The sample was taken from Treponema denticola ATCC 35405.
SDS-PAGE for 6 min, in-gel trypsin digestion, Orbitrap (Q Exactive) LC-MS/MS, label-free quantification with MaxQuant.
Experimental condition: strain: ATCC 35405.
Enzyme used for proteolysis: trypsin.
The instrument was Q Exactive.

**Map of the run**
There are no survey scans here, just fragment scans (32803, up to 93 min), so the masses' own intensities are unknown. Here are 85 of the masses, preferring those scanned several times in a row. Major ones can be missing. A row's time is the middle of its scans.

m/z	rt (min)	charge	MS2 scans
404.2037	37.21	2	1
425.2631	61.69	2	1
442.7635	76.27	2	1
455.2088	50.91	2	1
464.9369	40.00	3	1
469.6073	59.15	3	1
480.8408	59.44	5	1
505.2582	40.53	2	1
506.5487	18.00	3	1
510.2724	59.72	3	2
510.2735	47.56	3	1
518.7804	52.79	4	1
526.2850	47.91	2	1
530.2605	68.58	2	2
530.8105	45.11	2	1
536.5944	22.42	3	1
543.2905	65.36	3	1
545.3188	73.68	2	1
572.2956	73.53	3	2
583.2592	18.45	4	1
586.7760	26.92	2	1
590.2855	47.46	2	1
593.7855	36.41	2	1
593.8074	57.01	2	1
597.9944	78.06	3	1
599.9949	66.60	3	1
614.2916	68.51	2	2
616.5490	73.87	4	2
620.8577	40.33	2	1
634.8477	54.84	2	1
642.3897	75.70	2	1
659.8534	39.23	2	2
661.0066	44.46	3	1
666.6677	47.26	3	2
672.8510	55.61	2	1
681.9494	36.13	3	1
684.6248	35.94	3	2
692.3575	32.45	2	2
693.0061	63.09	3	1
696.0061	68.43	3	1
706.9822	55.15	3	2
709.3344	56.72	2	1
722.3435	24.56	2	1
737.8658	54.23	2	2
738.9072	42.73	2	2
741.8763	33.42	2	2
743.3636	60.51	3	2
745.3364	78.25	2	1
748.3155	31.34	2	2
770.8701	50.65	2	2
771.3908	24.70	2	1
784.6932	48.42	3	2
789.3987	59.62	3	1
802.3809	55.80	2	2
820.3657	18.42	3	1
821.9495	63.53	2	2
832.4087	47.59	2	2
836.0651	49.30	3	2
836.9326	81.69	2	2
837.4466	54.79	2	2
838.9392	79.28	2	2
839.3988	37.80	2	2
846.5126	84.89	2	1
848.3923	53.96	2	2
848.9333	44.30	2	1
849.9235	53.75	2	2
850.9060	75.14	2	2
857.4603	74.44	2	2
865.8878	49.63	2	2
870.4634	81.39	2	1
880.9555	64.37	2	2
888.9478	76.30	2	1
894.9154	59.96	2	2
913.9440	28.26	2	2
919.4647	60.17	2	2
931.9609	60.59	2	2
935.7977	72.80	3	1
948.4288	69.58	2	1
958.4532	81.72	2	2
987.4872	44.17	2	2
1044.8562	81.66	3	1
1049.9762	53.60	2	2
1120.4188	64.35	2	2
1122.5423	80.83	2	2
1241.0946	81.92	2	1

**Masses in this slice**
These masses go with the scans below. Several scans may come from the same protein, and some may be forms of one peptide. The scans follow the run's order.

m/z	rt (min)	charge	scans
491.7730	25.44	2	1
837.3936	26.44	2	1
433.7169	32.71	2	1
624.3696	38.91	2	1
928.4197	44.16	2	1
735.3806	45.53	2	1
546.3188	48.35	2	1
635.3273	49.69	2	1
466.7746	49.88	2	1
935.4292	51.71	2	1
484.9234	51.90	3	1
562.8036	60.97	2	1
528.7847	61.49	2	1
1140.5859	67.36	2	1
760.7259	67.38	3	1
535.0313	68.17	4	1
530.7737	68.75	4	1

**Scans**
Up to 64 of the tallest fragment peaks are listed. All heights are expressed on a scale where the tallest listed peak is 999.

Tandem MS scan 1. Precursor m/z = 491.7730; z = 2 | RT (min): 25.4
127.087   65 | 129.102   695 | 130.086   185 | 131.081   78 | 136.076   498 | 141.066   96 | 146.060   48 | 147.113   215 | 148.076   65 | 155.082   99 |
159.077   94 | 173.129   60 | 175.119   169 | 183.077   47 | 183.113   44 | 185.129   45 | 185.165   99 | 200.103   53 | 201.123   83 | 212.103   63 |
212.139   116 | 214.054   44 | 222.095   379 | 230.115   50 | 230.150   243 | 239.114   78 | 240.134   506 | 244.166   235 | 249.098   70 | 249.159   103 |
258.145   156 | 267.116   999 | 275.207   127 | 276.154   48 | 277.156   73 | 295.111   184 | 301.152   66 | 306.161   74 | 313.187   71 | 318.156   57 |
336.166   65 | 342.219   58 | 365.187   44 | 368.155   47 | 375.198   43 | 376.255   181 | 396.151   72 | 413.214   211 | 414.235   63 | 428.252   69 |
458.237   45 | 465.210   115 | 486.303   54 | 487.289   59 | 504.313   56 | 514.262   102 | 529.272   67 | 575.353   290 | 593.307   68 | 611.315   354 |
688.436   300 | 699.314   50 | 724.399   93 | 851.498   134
Match: MYLAQTKK
Assignment confidence: confident
Assignments:
m/z 129.102: y1-H2O
m/z 130.086: y1-NH3
m/z 136.076: Imm-Y
m/z 147.113: y1
m/z 267.116: a2
m/z 275.207: y2
m/z 295.111: b2
m/z 301.152: int(AQT)
m/z 313.187: int(LAQ)
m/z 376.255: y3
m/z 414.235: int(LAQT)
m/z 486.303: y4-H2O
m/z 487.289: y4-NH3
m/z 504.313: y4
m/z 575.353: y5
m/z 688.436: y6
m/z 851.498: y7

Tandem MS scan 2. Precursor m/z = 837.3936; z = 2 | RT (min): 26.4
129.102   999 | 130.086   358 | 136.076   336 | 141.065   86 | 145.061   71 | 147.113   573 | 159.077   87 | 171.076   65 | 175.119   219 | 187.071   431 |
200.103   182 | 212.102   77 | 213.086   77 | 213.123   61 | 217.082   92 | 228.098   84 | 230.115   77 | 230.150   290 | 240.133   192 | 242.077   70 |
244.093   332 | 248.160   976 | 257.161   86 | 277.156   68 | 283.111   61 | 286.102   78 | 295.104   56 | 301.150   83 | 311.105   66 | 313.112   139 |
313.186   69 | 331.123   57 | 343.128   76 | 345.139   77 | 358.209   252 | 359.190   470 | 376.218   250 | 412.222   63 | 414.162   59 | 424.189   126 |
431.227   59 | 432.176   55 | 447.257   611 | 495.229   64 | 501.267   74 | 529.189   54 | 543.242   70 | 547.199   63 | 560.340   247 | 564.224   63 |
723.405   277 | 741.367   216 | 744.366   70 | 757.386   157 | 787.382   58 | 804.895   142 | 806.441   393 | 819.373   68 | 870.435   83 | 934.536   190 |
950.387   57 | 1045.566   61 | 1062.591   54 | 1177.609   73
Match: ADGSTDQKM(ox)YLAQTK as its M+1 isotope
Assignment confidence: confident
Assignments:
m/z 129.102: y1-H2O
m/z 130.086: y1-NH3
m/z 136.076: Imm-Y
m/z 145.061: int(GS)
m/z 147.113: y1
m/z 159.077: a2
m/z 187.071: b2
m/z 200.103: int(AQ)
m/z 212.102: int(QT-H2O)
m/z 217.082: int(TD)
m/z 230.115: int(QT)
m/z 230.150: y2-H2O
m/z 244.093: b3
m/z 248.160: y2
m/z 257.161: int(QK)
m/z 277.156: int(YL)
m/z 283.111: int(M(ox)Y-CO)
m/z 301.150: int(AQT)
m/z 311.105: int(M(ox)Y)
m/z 313.112: b4-H2O
m/z 313.186: int(LAQ)
m/z 331.123: b4
m/z 345.139: int(TDQ)
m/z 358.209: y3-H2O
m/z 359.190: y3-NH3
m/z 376.218: y3
m/z 414.162: b5-H2O
m/z 424.189: int(M(ox)YL)
m/z 432.176: b5
m/z 447.257: y4
m/z 495.229: int(M(ox)YLA)
m/z 529.189: b6-H2O
m/z 547.199: b6
m/z 560.340: y5
m/z 723.405: y6
m/z 804.895: precursor-CH4SO 2+
m/z 806.441: y7-CH4SO
m/z 870.435: y7
m/z 934.536: y8-CH4SO
m/z 950.387: b9
m/z 1062.591: y9-CH4SO

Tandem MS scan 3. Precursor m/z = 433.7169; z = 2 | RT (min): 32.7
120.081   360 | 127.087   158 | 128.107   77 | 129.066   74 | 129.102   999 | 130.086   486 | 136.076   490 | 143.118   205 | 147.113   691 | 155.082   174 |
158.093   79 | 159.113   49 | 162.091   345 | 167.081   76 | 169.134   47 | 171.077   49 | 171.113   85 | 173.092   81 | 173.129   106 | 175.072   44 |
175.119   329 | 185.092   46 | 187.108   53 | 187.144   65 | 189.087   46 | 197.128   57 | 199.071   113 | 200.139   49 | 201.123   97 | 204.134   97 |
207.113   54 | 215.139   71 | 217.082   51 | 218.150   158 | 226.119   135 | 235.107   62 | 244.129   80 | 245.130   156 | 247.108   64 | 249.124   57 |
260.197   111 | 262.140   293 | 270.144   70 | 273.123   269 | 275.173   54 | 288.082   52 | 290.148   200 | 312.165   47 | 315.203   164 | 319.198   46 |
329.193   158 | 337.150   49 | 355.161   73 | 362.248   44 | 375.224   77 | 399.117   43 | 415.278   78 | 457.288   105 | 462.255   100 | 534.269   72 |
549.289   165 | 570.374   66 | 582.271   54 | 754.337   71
Match: (+26)-QYSSLDK
Assignment confidence: probable
Assignments:
m/z 127.087: a1
m/z 129.102: y1-H2O
m/z 130.086: y1-NH3
m/z 136.076: Imm-Y
m/z 147.113: y1
m/z 155.082: b1
m/z 244.129: y2-H2O
m/z 262.140: y2
m/z 290.148: a2
m/z 375.224: y3
m/z 462.255: y4
m/z 549.289: y5

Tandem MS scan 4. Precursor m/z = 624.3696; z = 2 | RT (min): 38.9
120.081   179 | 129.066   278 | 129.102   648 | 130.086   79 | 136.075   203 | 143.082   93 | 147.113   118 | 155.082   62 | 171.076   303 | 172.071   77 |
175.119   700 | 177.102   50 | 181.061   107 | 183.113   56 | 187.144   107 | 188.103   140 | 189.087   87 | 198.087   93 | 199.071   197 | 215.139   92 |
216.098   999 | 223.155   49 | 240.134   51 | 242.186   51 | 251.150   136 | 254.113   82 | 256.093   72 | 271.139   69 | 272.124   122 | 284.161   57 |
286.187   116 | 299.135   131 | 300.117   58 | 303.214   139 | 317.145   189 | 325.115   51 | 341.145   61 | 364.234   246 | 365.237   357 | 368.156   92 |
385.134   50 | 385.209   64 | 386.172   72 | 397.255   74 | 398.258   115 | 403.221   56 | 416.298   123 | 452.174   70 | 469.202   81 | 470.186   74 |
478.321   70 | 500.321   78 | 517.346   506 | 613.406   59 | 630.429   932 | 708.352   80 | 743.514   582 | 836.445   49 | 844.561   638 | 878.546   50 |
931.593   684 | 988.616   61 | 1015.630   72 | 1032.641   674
Match: TNTSTIITIKR
Assignment confidence: confident
Assignments:
m/z 171.076: int(TS-H2O)
m/z 175.119: y1
m/z 187.144: int(TI-CO)
m/z 188.103: a2
m/z 189.087: int(TS)
m/z 198.087: b2-H2O
m/z 199.071: b2-NH3
m/z 215.139: int(TI)
m/z 216.098: b2
m/z 242.186: int(IK)
m/z 286.187: y2-NH3
m/z 299.135: b3-H2O
m/z 300.117: b3-NH3
m/z 303.214: y2
m/z 317.145: b3
m/z 403.221: int(TSTI)
m/z 416.298: y3
m/z 500.321: y4-NH3
m/z 517.346: y4
m/z 613.406: y5-NH3
m/z 630.429: y5
m/z 743.514: y6
m/z 844.561: y7
m/z 931.593: y8
m/z 1032.641: y9

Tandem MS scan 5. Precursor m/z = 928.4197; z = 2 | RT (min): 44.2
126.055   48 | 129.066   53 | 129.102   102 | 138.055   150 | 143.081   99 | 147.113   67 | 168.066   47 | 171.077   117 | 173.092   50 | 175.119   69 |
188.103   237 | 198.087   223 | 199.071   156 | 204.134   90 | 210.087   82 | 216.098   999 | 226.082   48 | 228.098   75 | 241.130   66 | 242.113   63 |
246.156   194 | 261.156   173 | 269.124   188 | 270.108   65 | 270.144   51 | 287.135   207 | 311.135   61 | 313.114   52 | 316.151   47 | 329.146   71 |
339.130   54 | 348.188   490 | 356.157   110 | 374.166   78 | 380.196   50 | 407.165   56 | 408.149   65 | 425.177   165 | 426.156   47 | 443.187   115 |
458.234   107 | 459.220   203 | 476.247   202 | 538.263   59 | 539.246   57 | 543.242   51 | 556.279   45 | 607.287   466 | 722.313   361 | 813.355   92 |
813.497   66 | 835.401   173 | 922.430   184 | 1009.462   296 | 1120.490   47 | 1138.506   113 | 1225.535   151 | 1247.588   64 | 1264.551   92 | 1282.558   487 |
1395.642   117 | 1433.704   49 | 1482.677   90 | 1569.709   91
Match: NTASSLGSESSLDMQSGGK
Assignment confidence: confident
Assignments:
m/z 129.102: y1-H2O
m/z 147.113: y1
m/z 173.092: int(TA)
m/z 188.103: a2
m/z 198.087: b2-H2O
m/z 199.071: b2-NH3
m/z 204.134: y2
m/z 216.098: b2
m/z 261.156: y3
m/z 269.124: b3-H2O
m/z 270.108: b3-NH3
m/z 287.135: b3
m/z 316.151: int(SLD)
m/z 348.188: y4
m/z 356.157: b4-H2O
m/z 374.166: b4
m/z 443.187: b5-H2O
m/z 458.234: y5-H2O
m/z 459.220: y5-NH3
m/z 476.247: y5
m/z 607.287: y6
m/z 722.313: y7
m/z 835.401: y8
m/z 922.430: y9
m/z 1009.462: y10
m/z 1120.490: y11-H2O
m/z 1138.506: y11
m/z 1225.535: y12
m/z 1264.551: y13-H2O
m/z 1282.558: y13
m/z 1395.642: y14
m/z 1482.677: y15
m/z 1569.709: y16

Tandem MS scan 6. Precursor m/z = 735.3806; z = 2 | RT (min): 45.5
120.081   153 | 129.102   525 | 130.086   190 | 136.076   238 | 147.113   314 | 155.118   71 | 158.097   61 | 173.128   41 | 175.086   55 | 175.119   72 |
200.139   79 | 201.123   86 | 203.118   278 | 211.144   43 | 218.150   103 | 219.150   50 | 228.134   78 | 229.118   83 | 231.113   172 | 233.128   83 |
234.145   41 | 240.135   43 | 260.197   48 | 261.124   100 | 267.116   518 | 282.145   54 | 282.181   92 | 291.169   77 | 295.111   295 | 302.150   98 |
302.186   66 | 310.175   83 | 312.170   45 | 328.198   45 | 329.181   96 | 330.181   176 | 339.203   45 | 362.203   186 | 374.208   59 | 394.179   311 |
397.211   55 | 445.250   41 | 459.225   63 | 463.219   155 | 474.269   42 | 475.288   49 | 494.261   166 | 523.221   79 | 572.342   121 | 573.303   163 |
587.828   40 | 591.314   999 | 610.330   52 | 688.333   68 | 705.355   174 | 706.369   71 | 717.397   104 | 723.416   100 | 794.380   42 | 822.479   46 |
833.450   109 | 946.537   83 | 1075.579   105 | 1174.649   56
Match: M(ox)FVEIKNPPSYK as its M+1 isotope
Assignment confidence: confident
Assignments:
m/z 120.081: Imm-F
m/z 129.102: y1-H2O
m/z 130.086: y1-NH3
m/z 136.076: Imm-Y
m/z 147.113: y1
m/z 201.123: int(VE-CO)
m/z 229.118: int(VE)
m/z 231.113: b2-CH4SO
m/z 267.116: a2
m/z 282.145: int(PPS)
m/z 295.111: b2
m/z 310.175: y2
m/z 330.181: b3-CH4SO
m/z 394.179: b3
m/z 397.211: y3
m/z 459.225: b4-CH4SO
m/z 494.261: y4
m/z 523.221: b4
m/z 573.303: y5-H2O
m/z 587.828: y10 2+
m/z 591.314: y5
m/z 688.333: y6-NH3
m/z 705.355: y6
m/z 833.450: y7
m/z 946.537: y8
m/z 1075.579: y9
m/z 1174.649: y10

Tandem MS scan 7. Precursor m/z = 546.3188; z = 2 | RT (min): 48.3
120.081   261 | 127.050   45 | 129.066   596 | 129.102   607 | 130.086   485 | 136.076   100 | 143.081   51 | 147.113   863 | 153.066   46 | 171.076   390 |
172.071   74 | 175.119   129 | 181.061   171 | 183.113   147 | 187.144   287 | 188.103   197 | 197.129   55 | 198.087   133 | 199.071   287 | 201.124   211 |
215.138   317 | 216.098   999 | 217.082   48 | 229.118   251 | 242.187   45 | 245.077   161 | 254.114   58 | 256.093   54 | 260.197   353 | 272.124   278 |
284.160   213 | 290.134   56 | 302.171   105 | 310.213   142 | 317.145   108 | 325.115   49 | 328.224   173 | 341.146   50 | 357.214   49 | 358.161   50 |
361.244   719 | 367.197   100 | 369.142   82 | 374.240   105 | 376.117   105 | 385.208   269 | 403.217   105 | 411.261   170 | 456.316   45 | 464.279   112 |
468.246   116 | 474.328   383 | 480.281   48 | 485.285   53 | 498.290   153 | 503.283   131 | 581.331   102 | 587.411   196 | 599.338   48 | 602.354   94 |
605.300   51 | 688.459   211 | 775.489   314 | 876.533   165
Relative to scan 4, the neutral mass is about 156.10 Da lighter. Shared peaks include scan 4's b2 and b3. Shifted by that mass: that scan's y2 to 147.113 (y1 here), y3 to 260.197 (y2 here), y4 to 361.244 (y3 here), y5 to 474.328 (y4 here), y6 to 587.411 (y5 here).
Match: TNTSTIITIK
Assignment confidence: confident
Assignments:
m/z 129.102: y1-H2O
m/z 130.086: y1-NH3
m/z 147.113: y1
m/z 187.144: int(TI-CO)
m/z 188.103: a2
m/z 197.129: int(TI-H2O)
m/z 198.087: b2-H2O
m/z 199.071: b2-NH3
m/z 215.138: int(TI)
m/z 216.098: b2
m/z 242.187: y2-H2O
m/z 260.197: y2
m/z 272.124: int(TST-H2O)
m/z 284.160: int(STI-H2O)
m/z 290.134: int(TST)
m/z 302.171: int(STI)
m/z 310.213: int(TII-H2O)
m/z 317.145: b3
m/z 328.224: int(TII)
m/z 361.244: y3
m/z 403.217: int(TSTI)
m/z 456.316: y4-H2O
m/z 474.328: y4
m/z 587.411: y5
m/z 688.459: y6
m/z 775.489: y7
m/z 876.533: y8

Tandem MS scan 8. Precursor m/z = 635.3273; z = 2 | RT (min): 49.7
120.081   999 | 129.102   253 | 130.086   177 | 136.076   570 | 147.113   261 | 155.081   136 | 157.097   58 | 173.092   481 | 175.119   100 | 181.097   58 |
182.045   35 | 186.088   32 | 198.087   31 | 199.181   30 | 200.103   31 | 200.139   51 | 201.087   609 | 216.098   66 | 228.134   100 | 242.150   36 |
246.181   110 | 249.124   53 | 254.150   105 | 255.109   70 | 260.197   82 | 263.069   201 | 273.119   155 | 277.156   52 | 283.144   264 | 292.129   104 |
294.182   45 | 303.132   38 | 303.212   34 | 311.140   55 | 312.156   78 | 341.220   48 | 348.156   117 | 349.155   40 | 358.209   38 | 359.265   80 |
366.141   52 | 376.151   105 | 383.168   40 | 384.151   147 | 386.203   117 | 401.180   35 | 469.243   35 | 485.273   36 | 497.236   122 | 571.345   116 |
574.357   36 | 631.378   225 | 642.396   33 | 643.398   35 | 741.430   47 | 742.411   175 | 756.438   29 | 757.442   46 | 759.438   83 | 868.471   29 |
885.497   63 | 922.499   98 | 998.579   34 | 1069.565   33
Match: AEFYQGSQLVK
Assignment confidence: confident
Assignments:
m/z 120.081: Imm-F
m/z 129.102: y1-H2O
m/z 130.086: y1-NH3
m/z 136.076: Imm-Y
m/z 147.113: y1
m/z 173.092: a2
m/z 186.088: int(QG)
m/z 198.087: int(SQ-H2O)
m/z 201.087: b2
m/z 216.098: int(SQ)
m/z 242.150: int(QL)
m/z 246.181: y2
m/z 255.109: int(QGS-H2O)
m/z 273.119: int(QGS)
m/z 283.144: int(FY-CO)
m/z 292.129: int(YQ)
m/z 311.140: int(FY)
m/z 341.220: int(QLV)
m/z 348.156: b3
m/z 359.265: y3
m/z 386.203: int(GSQL)
m/z 401.180: int(QGSQ)
m/z 574.357: y5
m/z 631.378: y6
m/z 741.430: y7-H2O
m/z 742.411: y7-NH3
m/z 759.438: y7
m/z 922.499: y8
m/z 1069.565: y9

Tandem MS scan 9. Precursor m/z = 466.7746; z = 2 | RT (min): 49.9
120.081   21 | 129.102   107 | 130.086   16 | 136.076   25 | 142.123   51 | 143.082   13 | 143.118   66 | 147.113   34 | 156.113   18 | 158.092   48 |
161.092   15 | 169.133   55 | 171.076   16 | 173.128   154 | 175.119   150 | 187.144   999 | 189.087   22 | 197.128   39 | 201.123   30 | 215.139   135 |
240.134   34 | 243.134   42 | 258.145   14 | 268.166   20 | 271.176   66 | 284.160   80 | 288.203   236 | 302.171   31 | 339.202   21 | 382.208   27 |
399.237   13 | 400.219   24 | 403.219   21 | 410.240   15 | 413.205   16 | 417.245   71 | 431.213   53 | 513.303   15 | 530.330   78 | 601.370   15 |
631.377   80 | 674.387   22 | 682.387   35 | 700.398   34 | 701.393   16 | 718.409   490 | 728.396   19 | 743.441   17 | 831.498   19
Match: TLSTLEIR
Assignment confidence: confident
Assignments:
m/z 158.092: y1-NH3
m/z 161.092: int(ST-CO)
m/z 171.076: int(ST-H2O)
m/z 173.128: int(LS-CO)
m/z 175.119: y1
m/z 187.144: a2
m/z 189.087: int(ST)
m/z 197.128: b2-H2O
m/z 201.123: int(LS)
m/z 215.139: b2
m/z 243.134: int(LE)
m/z 271.176: y2-NH3
m/z 284.160: b3-H2O
m/z 288.203: y2
m/z 302.171: b3
m/z 399.237: y3-H2O
m/z 400.219: y3-NH3
m/z 403.219: b4
m/z 417.245: y3
m/z 431.213: int(STLE)
m/z 513.303: y4-NH3
m/z 530.330: y4
m/z 631.377: y5
m/z 700.398: y6-H2O
m/z 718.409: y6
m/z 831.498: y7

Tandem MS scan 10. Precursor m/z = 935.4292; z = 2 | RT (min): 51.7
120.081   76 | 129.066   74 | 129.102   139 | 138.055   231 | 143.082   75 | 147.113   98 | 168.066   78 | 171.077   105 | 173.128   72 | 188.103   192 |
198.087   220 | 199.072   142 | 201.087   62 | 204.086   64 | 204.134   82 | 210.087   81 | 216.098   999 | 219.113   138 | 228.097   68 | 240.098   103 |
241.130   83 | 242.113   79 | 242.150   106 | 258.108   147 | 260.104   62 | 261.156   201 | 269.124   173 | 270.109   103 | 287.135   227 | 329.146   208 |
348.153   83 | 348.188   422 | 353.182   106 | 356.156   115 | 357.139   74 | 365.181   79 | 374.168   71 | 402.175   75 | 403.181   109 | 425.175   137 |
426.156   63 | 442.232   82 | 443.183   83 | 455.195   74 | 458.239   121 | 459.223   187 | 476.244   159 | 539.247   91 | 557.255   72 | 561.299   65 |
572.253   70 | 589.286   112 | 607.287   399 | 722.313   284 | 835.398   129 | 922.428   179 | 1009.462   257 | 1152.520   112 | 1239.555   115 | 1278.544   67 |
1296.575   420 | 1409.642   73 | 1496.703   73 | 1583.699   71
Compared with scan 5, this peptide measures about 14.02 Da heavier. Recurring here: that scan's y3, y4, y5, y6, y7, y8, y9 and y10. Shifted by that mass: scan 5's y11 to 1152.520, y12 to 1239.555, y13 to 1296.575, y15 to 1496.703.
Match: NTASSLGSE(me)SSLDMQSGGK
Assignment confidence: probable
Assignments:
m/z 129.102: y1-H2O
m/z 147.113: y1
m/z 188.103: a2
m/z 198.087: b2-H2O
m/z 199.072: b2-NH3
m/z 204.134: y2
m/z 216.098: b2
m/z 260.104: int(MQ)
m/z 261.156: y3
m/z 269.124: b3-H2O
m/z 270.109: b3-NH3
m/z 287.135: b3
m/z 348.188: y4
m/z 356.156: b4-H2O
m/z 357.139: b4-NH3
m/z 374.168: b4
m/z 403.181: int(SSLD)
m/z 458.239: y5-H2O
m/z 459.223: y5-NH3
m/z 476.244: y5
m/z 557.255: b6-NH3
m/z 607.287: y6
m/z 722.313: y7
m/z 835.398: y8
m/z 922.428: y9
m/z 1009.462: y10
m/z 1152.520: y11
m/z 1239.555: y12
m/z 1296.575: y13
m/z 1496.703: y15

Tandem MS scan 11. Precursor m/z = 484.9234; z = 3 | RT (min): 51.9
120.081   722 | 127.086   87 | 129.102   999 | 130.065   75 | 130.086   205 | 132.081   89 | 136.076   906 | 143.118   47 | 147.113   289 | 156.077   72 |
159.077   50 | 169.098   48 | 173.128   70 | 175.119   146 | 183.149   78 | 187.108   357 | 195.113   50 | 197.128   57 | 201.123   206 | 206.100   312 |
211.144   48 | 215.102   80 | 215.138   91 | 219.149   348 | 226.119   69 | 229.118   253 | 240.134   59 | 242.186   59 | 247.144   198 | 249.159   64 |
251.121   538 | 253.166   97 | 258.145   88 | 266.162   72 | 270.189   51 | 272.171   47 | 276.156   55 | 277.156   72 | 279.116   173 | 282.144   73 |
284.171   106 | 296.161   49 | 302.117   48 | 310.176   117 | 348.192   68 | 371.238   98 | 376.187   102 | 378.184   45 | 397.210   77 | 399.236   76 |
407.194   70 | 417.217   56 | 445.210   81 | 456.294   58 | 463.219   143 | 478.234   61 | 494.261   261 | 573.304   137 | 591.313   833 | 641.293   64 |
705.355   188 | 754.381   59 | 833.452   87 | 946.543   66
Match: MFVEIKNPPSYK
Assignment confidence: confident
Assignments:
m/z 120.081: Imm-F
m/z 129.102: y1-H2O
m/z 130.086: y1-NH3
m/z 136.076: Imm-Y
m/z 147.113: y1
m/z 195.113: int(PP)
m/z 201.123: int(VE-CO)
m/z 219.149: int(FV-CO)
m/z 229.118: int(VE)
m/z 242.186: int(IK)
m/z 247.144: int(FV)
m/z 251.121: a2
m/z 279.116: b2
m/z 282.144: int(PPS)
m/z 296.161: y5 2+
m/z 310.176: y2
m/z 376.187: int(FVE)
m/z 378.184: b3
m/z 397.210: y3
m/z 445.210: int(PPSY)
m/z 494.261: y4
m/z 573.304: y5-H2O
m/z 591.313: y5
m/z 705.355: y6
m/z 833.452: y7
m/z 946.543: y8

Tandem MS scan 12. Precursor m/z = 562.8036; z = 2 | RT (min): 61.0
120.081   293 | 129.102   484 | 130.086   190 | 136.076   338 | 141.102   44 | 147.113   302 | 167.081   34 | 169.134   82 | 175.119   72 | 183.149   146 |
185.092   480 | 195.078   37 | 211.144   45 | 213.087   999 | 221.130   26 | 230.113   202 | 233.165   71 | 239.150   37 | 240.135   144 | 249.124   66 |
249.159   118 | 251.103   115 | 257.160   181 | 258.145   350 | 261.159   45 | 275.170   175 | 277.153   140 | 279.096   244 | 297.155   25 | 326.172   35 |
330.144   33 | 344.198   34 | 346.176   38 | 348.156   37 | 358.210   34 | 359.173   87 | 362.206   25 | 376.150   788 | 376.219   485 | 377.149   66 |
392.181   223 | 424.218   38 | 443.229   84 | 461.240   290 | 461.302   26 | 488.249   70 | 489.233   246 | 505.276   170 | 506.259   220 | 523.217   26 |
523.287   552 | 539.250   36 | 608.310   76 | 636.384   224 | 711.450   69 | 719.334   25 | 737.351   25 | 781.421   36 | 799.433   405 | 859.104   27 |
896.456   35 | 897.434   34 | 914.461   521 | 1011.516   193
Match: IPDYIFTQK
Assignment confidence: confident
Assignments:
m/z 120.081: Imm-F
m/z 129.102: y1-H2O
m/z 130.086: y1-NH3
m/z 136.076: Imm-Y
m/z 147.113: y1
m/z 183.149: a2
m/z 185.092: int(PD-CO)
m/z 211.144: b2
m/z 213.087: int(PD)
m/z 221.130: int(FT-CO)
m/z 230.113: int(TQ)
m/z 233.165: int(IF-CO)
m/z 249.124: int(FT)
m/z 249.159: int(YI-CO)
m/z 251.103: int(DY-CO)
m/z 257.160: y2-H2O
m/z 258.145: y2-NH3
m/z 261.159: int(IF)
m/z 275.170: y2
m/z 277.153: int(YI)
m/z 279.096: int(DY)
m/z 326.172: b3
m/z 344.198: int(IFT-H2O)
m/z 358.210: y3-H2O
m/z 362.206: int(IFT)
m/z 376.150: int(PDY)
m/z 376.219: y3
m/z 392.181: int(DYI)
m/z 461.240: a4
m/z 489.233: b4
m/z 505.276: y4-H2O
m/z 506.259: y8 2+
m/z 523.287: y4
m/z 539.250: int(DYIF)
m/z 737.351: int(PDYIFT)
m/z 781.421: y6-H2O
m/z 799.433: y6
m/z 896.456: y7-H2O
m/z 897.434: y7-NH3
m/z 914.461: y7
m/z 1011.516: y8

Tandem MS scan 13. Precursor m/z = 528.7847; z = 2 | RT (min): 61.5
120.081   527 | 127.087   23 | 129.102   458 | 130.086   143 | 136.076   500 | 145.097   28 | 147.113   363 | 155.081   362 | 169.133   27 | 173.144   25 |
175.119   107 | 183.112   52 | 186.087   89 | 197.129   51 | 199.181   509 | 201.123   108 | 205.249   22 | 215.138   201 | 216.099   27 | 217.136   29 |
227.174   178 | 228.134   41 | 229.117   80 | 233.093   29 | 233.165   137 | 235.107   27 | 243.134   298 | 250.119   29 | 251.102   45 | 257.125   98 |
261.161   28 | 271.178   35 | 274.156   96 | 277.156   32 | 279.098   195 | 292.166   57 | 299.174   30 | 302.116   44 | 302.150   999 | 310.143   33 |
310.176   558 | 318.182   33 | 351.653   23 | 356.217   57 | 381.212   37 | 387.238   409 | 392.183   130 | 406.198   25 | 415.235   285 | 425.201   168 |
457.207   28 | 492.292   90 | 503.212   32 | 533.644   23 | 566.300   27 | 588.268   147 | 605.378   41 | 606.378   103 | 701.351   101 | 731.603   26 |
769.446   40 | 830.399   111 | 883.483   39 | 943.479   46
Match: ILELYDYK
Assignment confidence: confident
Assignments:
m/z 129.102: y1-H2O
m/z 130.086: y1-NH3
m/z 136.076: Imm-Y
m/z 147.113: y1
m/z 199.181: a2
m/z 227.174: b2
m/z 292.166: y2-H2O
m/z 310.176: y2
m/z 356.217: b3
m/z 392.183: int(LYD)
m/z 406.198: int(ELY)
m/z 425.201: y3
m/z 588.268: y4
m/z 701.351: y5
m/z 830.399: y6
m/z 943.479: y7

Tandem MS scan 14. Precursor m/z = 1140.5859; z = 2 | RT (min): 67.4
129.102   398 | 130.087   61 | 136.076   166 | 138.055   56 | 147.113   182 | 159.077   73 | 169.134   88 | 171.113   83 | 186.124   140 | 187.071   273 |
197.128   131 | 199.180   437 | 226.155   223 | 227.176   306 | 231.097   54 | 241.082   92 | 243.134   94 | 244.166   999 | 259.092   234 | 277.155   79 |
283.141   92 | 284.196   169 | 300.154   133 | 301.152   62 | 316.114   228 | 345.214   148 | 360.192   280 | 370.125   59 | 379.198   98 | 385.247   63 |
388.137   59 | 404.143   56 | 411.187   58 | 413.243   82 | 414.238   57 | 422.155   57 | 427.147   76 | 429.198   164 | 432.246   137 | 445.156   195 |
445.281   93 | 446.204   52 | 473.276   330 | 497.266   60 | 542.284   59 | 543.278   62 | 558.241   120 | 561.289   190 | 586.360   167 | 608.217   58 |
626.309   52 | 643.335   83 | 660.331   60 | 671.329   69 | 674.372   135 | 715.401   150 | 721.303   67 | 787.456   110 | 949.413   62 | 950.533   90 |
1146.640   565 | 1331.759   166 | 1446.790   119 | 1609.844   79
Match: ILGEEEYDGKPVYLIESTPK
Assignment confidence: confident
Assignments:
m/z 129.102: y1-H2O
m/z 130.087: y1-NH3
m/z 136.076: Imm-Y
m/z 147.113: y1
m/z 159.077: int(GE-CO)
m/z 169.134: int(PV-CO)
m/z 171.113: int(LG)
m/z 186.124: int(GK)
m/z 187.071: int(GE)
m/z 197.128: int(PV)
m/z 199.180: a2
m/z 226.155: y2-H2O
m/z 227.176: b2
m/z 231.097: int(EE-CO)
m/z 241.082: int(EE-H2O)
m/z 243.134: int(IE)
m/z 244.166: y2
m/z 259.092: int(EE)
m/z 277.155: int(YL)
m/z 284.196: b3
m/z 300.154: int(LGE)
m/z 301.152: int(DGK)
m/z 316.114: int(GEE)
m/z 345.214: y3
m/z 360.192: int(PVY)
m/z 370.125: int(EEE-H2O)
m/z 385.247: a4
m/z 388.137: int(EEE)
m/z 404.143: int(EEY-H2O)
m/z 413.243: b4
m/z 414.238: y4-H2O
m/z 422.155: int(EEY)
m/z 429.198: int(LGEE)
m/z 432.246: y4
m/z 445.156: int(GEEE)
m/z 473.276: int(PVYL)
m/z 542.284: b5
m/z 543.278: y5-H2O
m/z 561.289: y5
m/z 586.360: int(PVYLI)
m/z 643.335: a6
m/z 671.329: b6
m/z 674.372: y6
m/z 715.401: int(PVYLIE)
m/z 787.456: y7
m/z 949.413: b8
m/z 1146.640: y10
m/z 1331.759: y12
m/z 1446.790: y13
m/z 1609.844: y14

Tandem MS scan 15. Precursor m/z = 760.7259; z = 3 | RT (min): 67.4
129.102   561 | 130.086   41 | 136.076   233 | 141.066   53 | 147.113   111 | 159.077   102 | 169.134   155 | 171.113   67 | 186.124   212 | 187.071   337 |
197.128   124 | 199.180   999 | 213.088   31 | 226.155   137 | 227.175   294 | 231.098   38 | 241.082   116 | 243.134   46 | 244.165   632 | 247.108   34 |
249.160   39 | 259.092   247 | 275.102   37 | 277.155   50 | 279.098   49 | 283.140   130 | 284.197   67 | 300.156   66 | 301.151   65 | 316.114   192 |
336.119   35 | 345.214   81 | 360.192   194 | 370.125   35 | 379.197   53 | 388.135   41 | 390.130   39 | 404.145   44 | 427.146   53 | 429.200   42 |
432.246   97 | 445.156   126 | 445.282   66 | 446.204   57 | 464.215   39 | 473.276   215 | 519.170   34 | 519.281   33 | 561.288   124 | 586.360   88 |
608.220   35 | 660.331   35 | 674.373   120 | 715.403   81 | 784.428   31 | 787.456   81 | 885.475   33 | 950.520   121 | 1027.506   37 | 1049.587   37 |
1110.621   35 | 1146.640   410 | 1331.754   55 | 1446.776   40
Same neutral mass as scan 14, at another charge and at about the same time. Recurring here: that scan's y3, y4, y5, y6, y7, y10, y12 and y13.
Match: ILGEEEYDGKPVYLIESTPK
Assignment confidence: confident
Assignments:
m/z 129.102: y1-H2O
m/z 130.086: y1-NH3
m/z 136.076: Imm-Y
m/z 147.113: y1
m/z 159.077: int(GE-CO)
m/z 169.134: int(PV-CO)
m/z 171.113: int(LG)
m/z 186.124: int(GK)
m/z 187.071: int(GE)
m/z 197.128: int(PV)
m/z 199.180: a2
m/z 226.155: y2-H2O
m/z 227.175: b2
m/z 231.098: int(EE-CO)
m/z 241.082: int(EE-H2O)
m/z 243.134: int(IE)
m/z 244.165: y2
m/z 249.160: int(YL-CO)
m/z 259.092: int(EE)
m/z 277.155: int(YL)
m/z 279.098: int(YD)
m/z 284.197: b3
m/z 300.156: int(LGE)
m/z 301.151: int(DGK)
m/z 316.114: int(GEE)
m/z 336.119: int(YDG)
m/z 345.214: y3
m/z 360.192: int(PVY)
m/z 370.125: int(EEE-H2O)
m/z 388.135: int(EEE)
m/z 429.200: int(LGEE)
m/z 432.246: y4
m/z 445.156: int(GEEE)
m/z 464.215: int(YDGK)
m/z 473.276: int(PVYL)
m/z 519.281: int(YLIE)
m/z 561.288: y5
m/z 586.360: int(PVYLI)
m/z 674.373: y6
m/z 715.403: int(PVYLIE)
m/z 787.456: y7
m/z 950.520: y8
m/z 1027.506: y18 2+
m/z 1049.587: y9
m/z 1146.640: y10
m/z 1331.754: y12
m/z 1446.776: y13

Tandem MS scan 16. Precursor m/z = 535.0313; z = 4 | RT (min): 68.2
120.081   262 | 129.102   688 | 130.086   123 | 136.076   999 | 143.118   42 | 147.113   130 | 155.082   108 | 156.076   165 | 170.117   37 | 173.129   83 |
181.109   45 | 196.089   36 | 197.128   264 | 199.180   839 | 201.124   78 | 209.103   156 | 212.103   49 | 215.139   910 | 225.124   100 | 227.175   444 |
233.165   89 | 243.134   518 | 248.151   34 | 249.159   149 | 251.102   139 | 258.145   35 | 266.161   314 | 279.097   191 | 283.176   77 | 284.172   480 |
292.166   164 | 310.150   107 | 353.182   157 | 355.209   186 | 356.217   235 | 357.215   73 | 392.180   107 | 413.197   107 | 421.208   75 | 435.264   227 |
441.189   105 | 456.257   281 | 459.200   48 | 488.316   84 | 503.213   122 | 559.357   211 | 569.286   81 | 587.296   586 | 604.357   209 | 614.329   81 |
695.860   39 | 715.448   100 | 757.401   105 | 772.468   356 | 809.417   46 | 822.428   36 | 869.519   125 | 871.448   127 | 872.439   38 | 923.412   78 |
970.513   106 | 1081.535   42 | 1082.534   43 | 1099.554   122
Against scan 13, the neutral mass is about 1080.54 Da heavier. The peaks in common include that scan's b2, b3 and y1.
Match: ILELYDYKEVNGIMTAHK
Assignment confidence: confident
Assignments:
m/z 129.102: y1-H2O
m/z 130.086: y1-NH3
m/z 136.076: Imm-Y
m/z 147.113: y1
m/z 181.109: int(AH-CO)
m/z 199.180: a2
m/z 209.103: int(AH)
m/z 215.139: int(LE-CO)
m/z 225.124: int(LE-H2O)
m/z 227.175: b2
m/z 243.134: int(LE)
m/z 251.102: int(YD-CO)
m/z 258.145: int(KE)
m/z 266.161: y2-H2O
m/z 279.097: int(YD)
m/z 284.172: y2
m/z 292.166: int(YK)
m/z 310.150: int(TAH)
m/z 355.209: y3
m/z 356.217: b3
m/z 357.215: int(KEV)
m/z 392.180: int(LYD)
m/z 421.208: int(YKE)
m/z 441.189: int(MTAH)
m/z 456.257: y4
m/z 569.286: y5-H2O
m/z 587.296: y5
m/z 614.329: y11 2+
m/z 695.860: y12 2+
m/z 757.401: y7
m/z 871.448: y8
m/z 970.513: y9
m/z 1081.535: y10-H2O
m/z 1082.534: y10-NH3
m/z 1099.554: y10

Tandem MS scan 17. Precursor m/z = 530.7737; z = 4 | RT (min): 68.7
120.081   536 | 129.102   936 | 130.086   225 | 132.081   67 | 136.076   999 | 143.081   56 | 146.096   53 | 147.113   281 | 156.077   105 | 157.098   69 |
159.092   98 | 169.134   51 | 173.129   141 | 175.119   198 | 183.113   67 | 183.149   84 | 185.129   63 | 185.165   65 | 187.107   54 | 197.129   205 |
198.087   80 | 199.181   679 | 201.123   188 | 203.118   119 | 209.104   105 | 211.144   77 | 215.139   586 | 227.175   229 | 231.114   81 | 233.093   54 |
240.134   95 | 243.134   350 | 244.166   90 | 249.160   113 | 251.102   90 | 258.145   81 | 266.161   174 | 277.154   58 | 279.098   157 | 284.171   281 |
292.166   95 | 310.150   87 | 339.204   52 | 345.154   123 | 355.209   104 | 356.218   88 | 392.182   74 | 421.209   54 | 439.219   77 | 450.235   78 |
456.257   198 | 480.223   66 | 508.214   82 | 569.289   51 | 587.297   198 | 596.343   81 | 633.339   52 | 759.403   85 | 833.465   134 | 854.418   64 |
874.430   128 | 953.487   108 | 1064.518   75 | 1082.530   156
Against scan 16, the neutral mass is about 17.03 Da lighter. The peaks in common include scan 16's b2, b3, y1, y2, y3, y4 and y5. Moved by the same mass: that scan's y8 to 854.418, y9 to 953.487, y10 to 1082.530.
Match: ILELYDYKEVN(-nh3)GIMTAHK
Assignment confidence: likely
Assignments:
m/z 129.102: y1-H2O
m/z 130.086: y1-NH3
m/z 136.076: Imm-Y
m/z 147.113: y1
m/z 199.181: a2
m/z 227.175: b2
m/z 266.161: y2-H2O
m/z 284.171: y2
m/z 310.150: int(TAH)
m/z 355.209: y3
m/z 356.218: b3
m/z 392.182: int(LYD)
m/z 421.209: int(YKE)
m/z 456.257: y4
m/z 569.289: y5-H2O
m/z 587.297: y5
m/z 854.418: y8
m/z 874.430: b15-H2O 2+
m/z 953.487: y9
m/z 1064.518: y10-H2O
m/z 1082.530: y10

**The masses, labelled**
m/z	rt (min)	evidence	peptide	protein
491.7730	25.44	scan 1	MYLAQTKK	Uncharacterized protein TP-0789 domain-containing protein (Q73QH5)
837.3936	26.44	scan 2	ADGSTDQKM(ox)YLAQTK as its M+1 isotope	Uncharacterized protein TP-0789 domain-containing protein (Q73QH5)
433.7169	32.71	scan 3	(+26)-QYSSLDK	Uncharacterized protein TP-0789 domain-containing protein (Q73QH5)
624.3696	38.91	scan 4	TNTSTIITIKR	Uncharacterized protein TP-0789 domain-containing protein (Q73QH5)
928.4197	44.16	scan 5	NTASSLGSESSLDMQSGGK	Uncharacterized protein TP-0789 domain-containing protein (Q73QH5)
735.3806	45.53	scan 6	M(ox)FVEIKNPPSYK as its M+1 isotope	Uncharacterized protein TP-0789 domain-containing protein (Q73QH5)
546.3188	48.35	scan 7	TNTSTIITIK	Uncharacterized protein TP-0789 domain-containing protein (Q73QH5)
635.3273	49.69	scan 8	AEFYQGSQLVK	Uncharacterized protein TP-0789 domain-containing protein (Q73QH5)
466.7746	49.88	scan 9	TLSTLEIR	Uncharacterized protein TP-0789 domain-containing protein (Q73QH5)
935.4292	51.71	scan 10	NTASSLGSE(me)SSLDMQSGGK	Uncharacterized protein TP-0789 domain-containing protein (Q73QH5)
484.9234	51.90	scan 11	MFVEIKNPPSYK	Uncharacterized protein TP-0789 domain-containing protein (Q73QH5)
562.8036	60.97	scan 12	IPDYIFTQK	Uncharacterized protein TP-0789 domain-containing protein (Q73QH5)
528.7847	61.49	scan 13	ILELYDYK	Uncharacterized protein TP-0789 domain-containing protein (Q73QH5)
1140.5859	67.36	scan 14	ILGEEEYDGKPVYLIESTPK	Uncharacterized protein TP-0789 domain-containing protein (Q73QH5)
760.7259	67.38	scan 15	ILGEEEYDGKPVYLIESTPK	Uncharacterized protein TP-0789 domain-containing protein (Q73QH5)
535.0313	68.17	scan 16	ILELYDYKEVNGIMTAHK	Uncharacterized protein TP-0789 domain-containing protein (Q73QH5)
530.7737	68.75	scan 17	ILELYDYKEVN(-nh3)GIMTAHK (uncertain)	Uncharacterized protein TP-0789 domain-containing protein (Q73QH5), if the peptide is right

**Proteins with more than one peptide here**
- Scans 1, 2, 3, 4, 5, 6, 7, 8, 9, 10, 11, 12, 13, 14, 15 and 16: 13 peptides of Uncharacterized protein TP-0789 domain-containing protein (TDE_0468, Q73QH5). These scans cover residues 34-67, 73-84, 94-109, 147-166, 189-217, 225-235 and 242-250 of its 257 residues. Scan 17 may belong here too.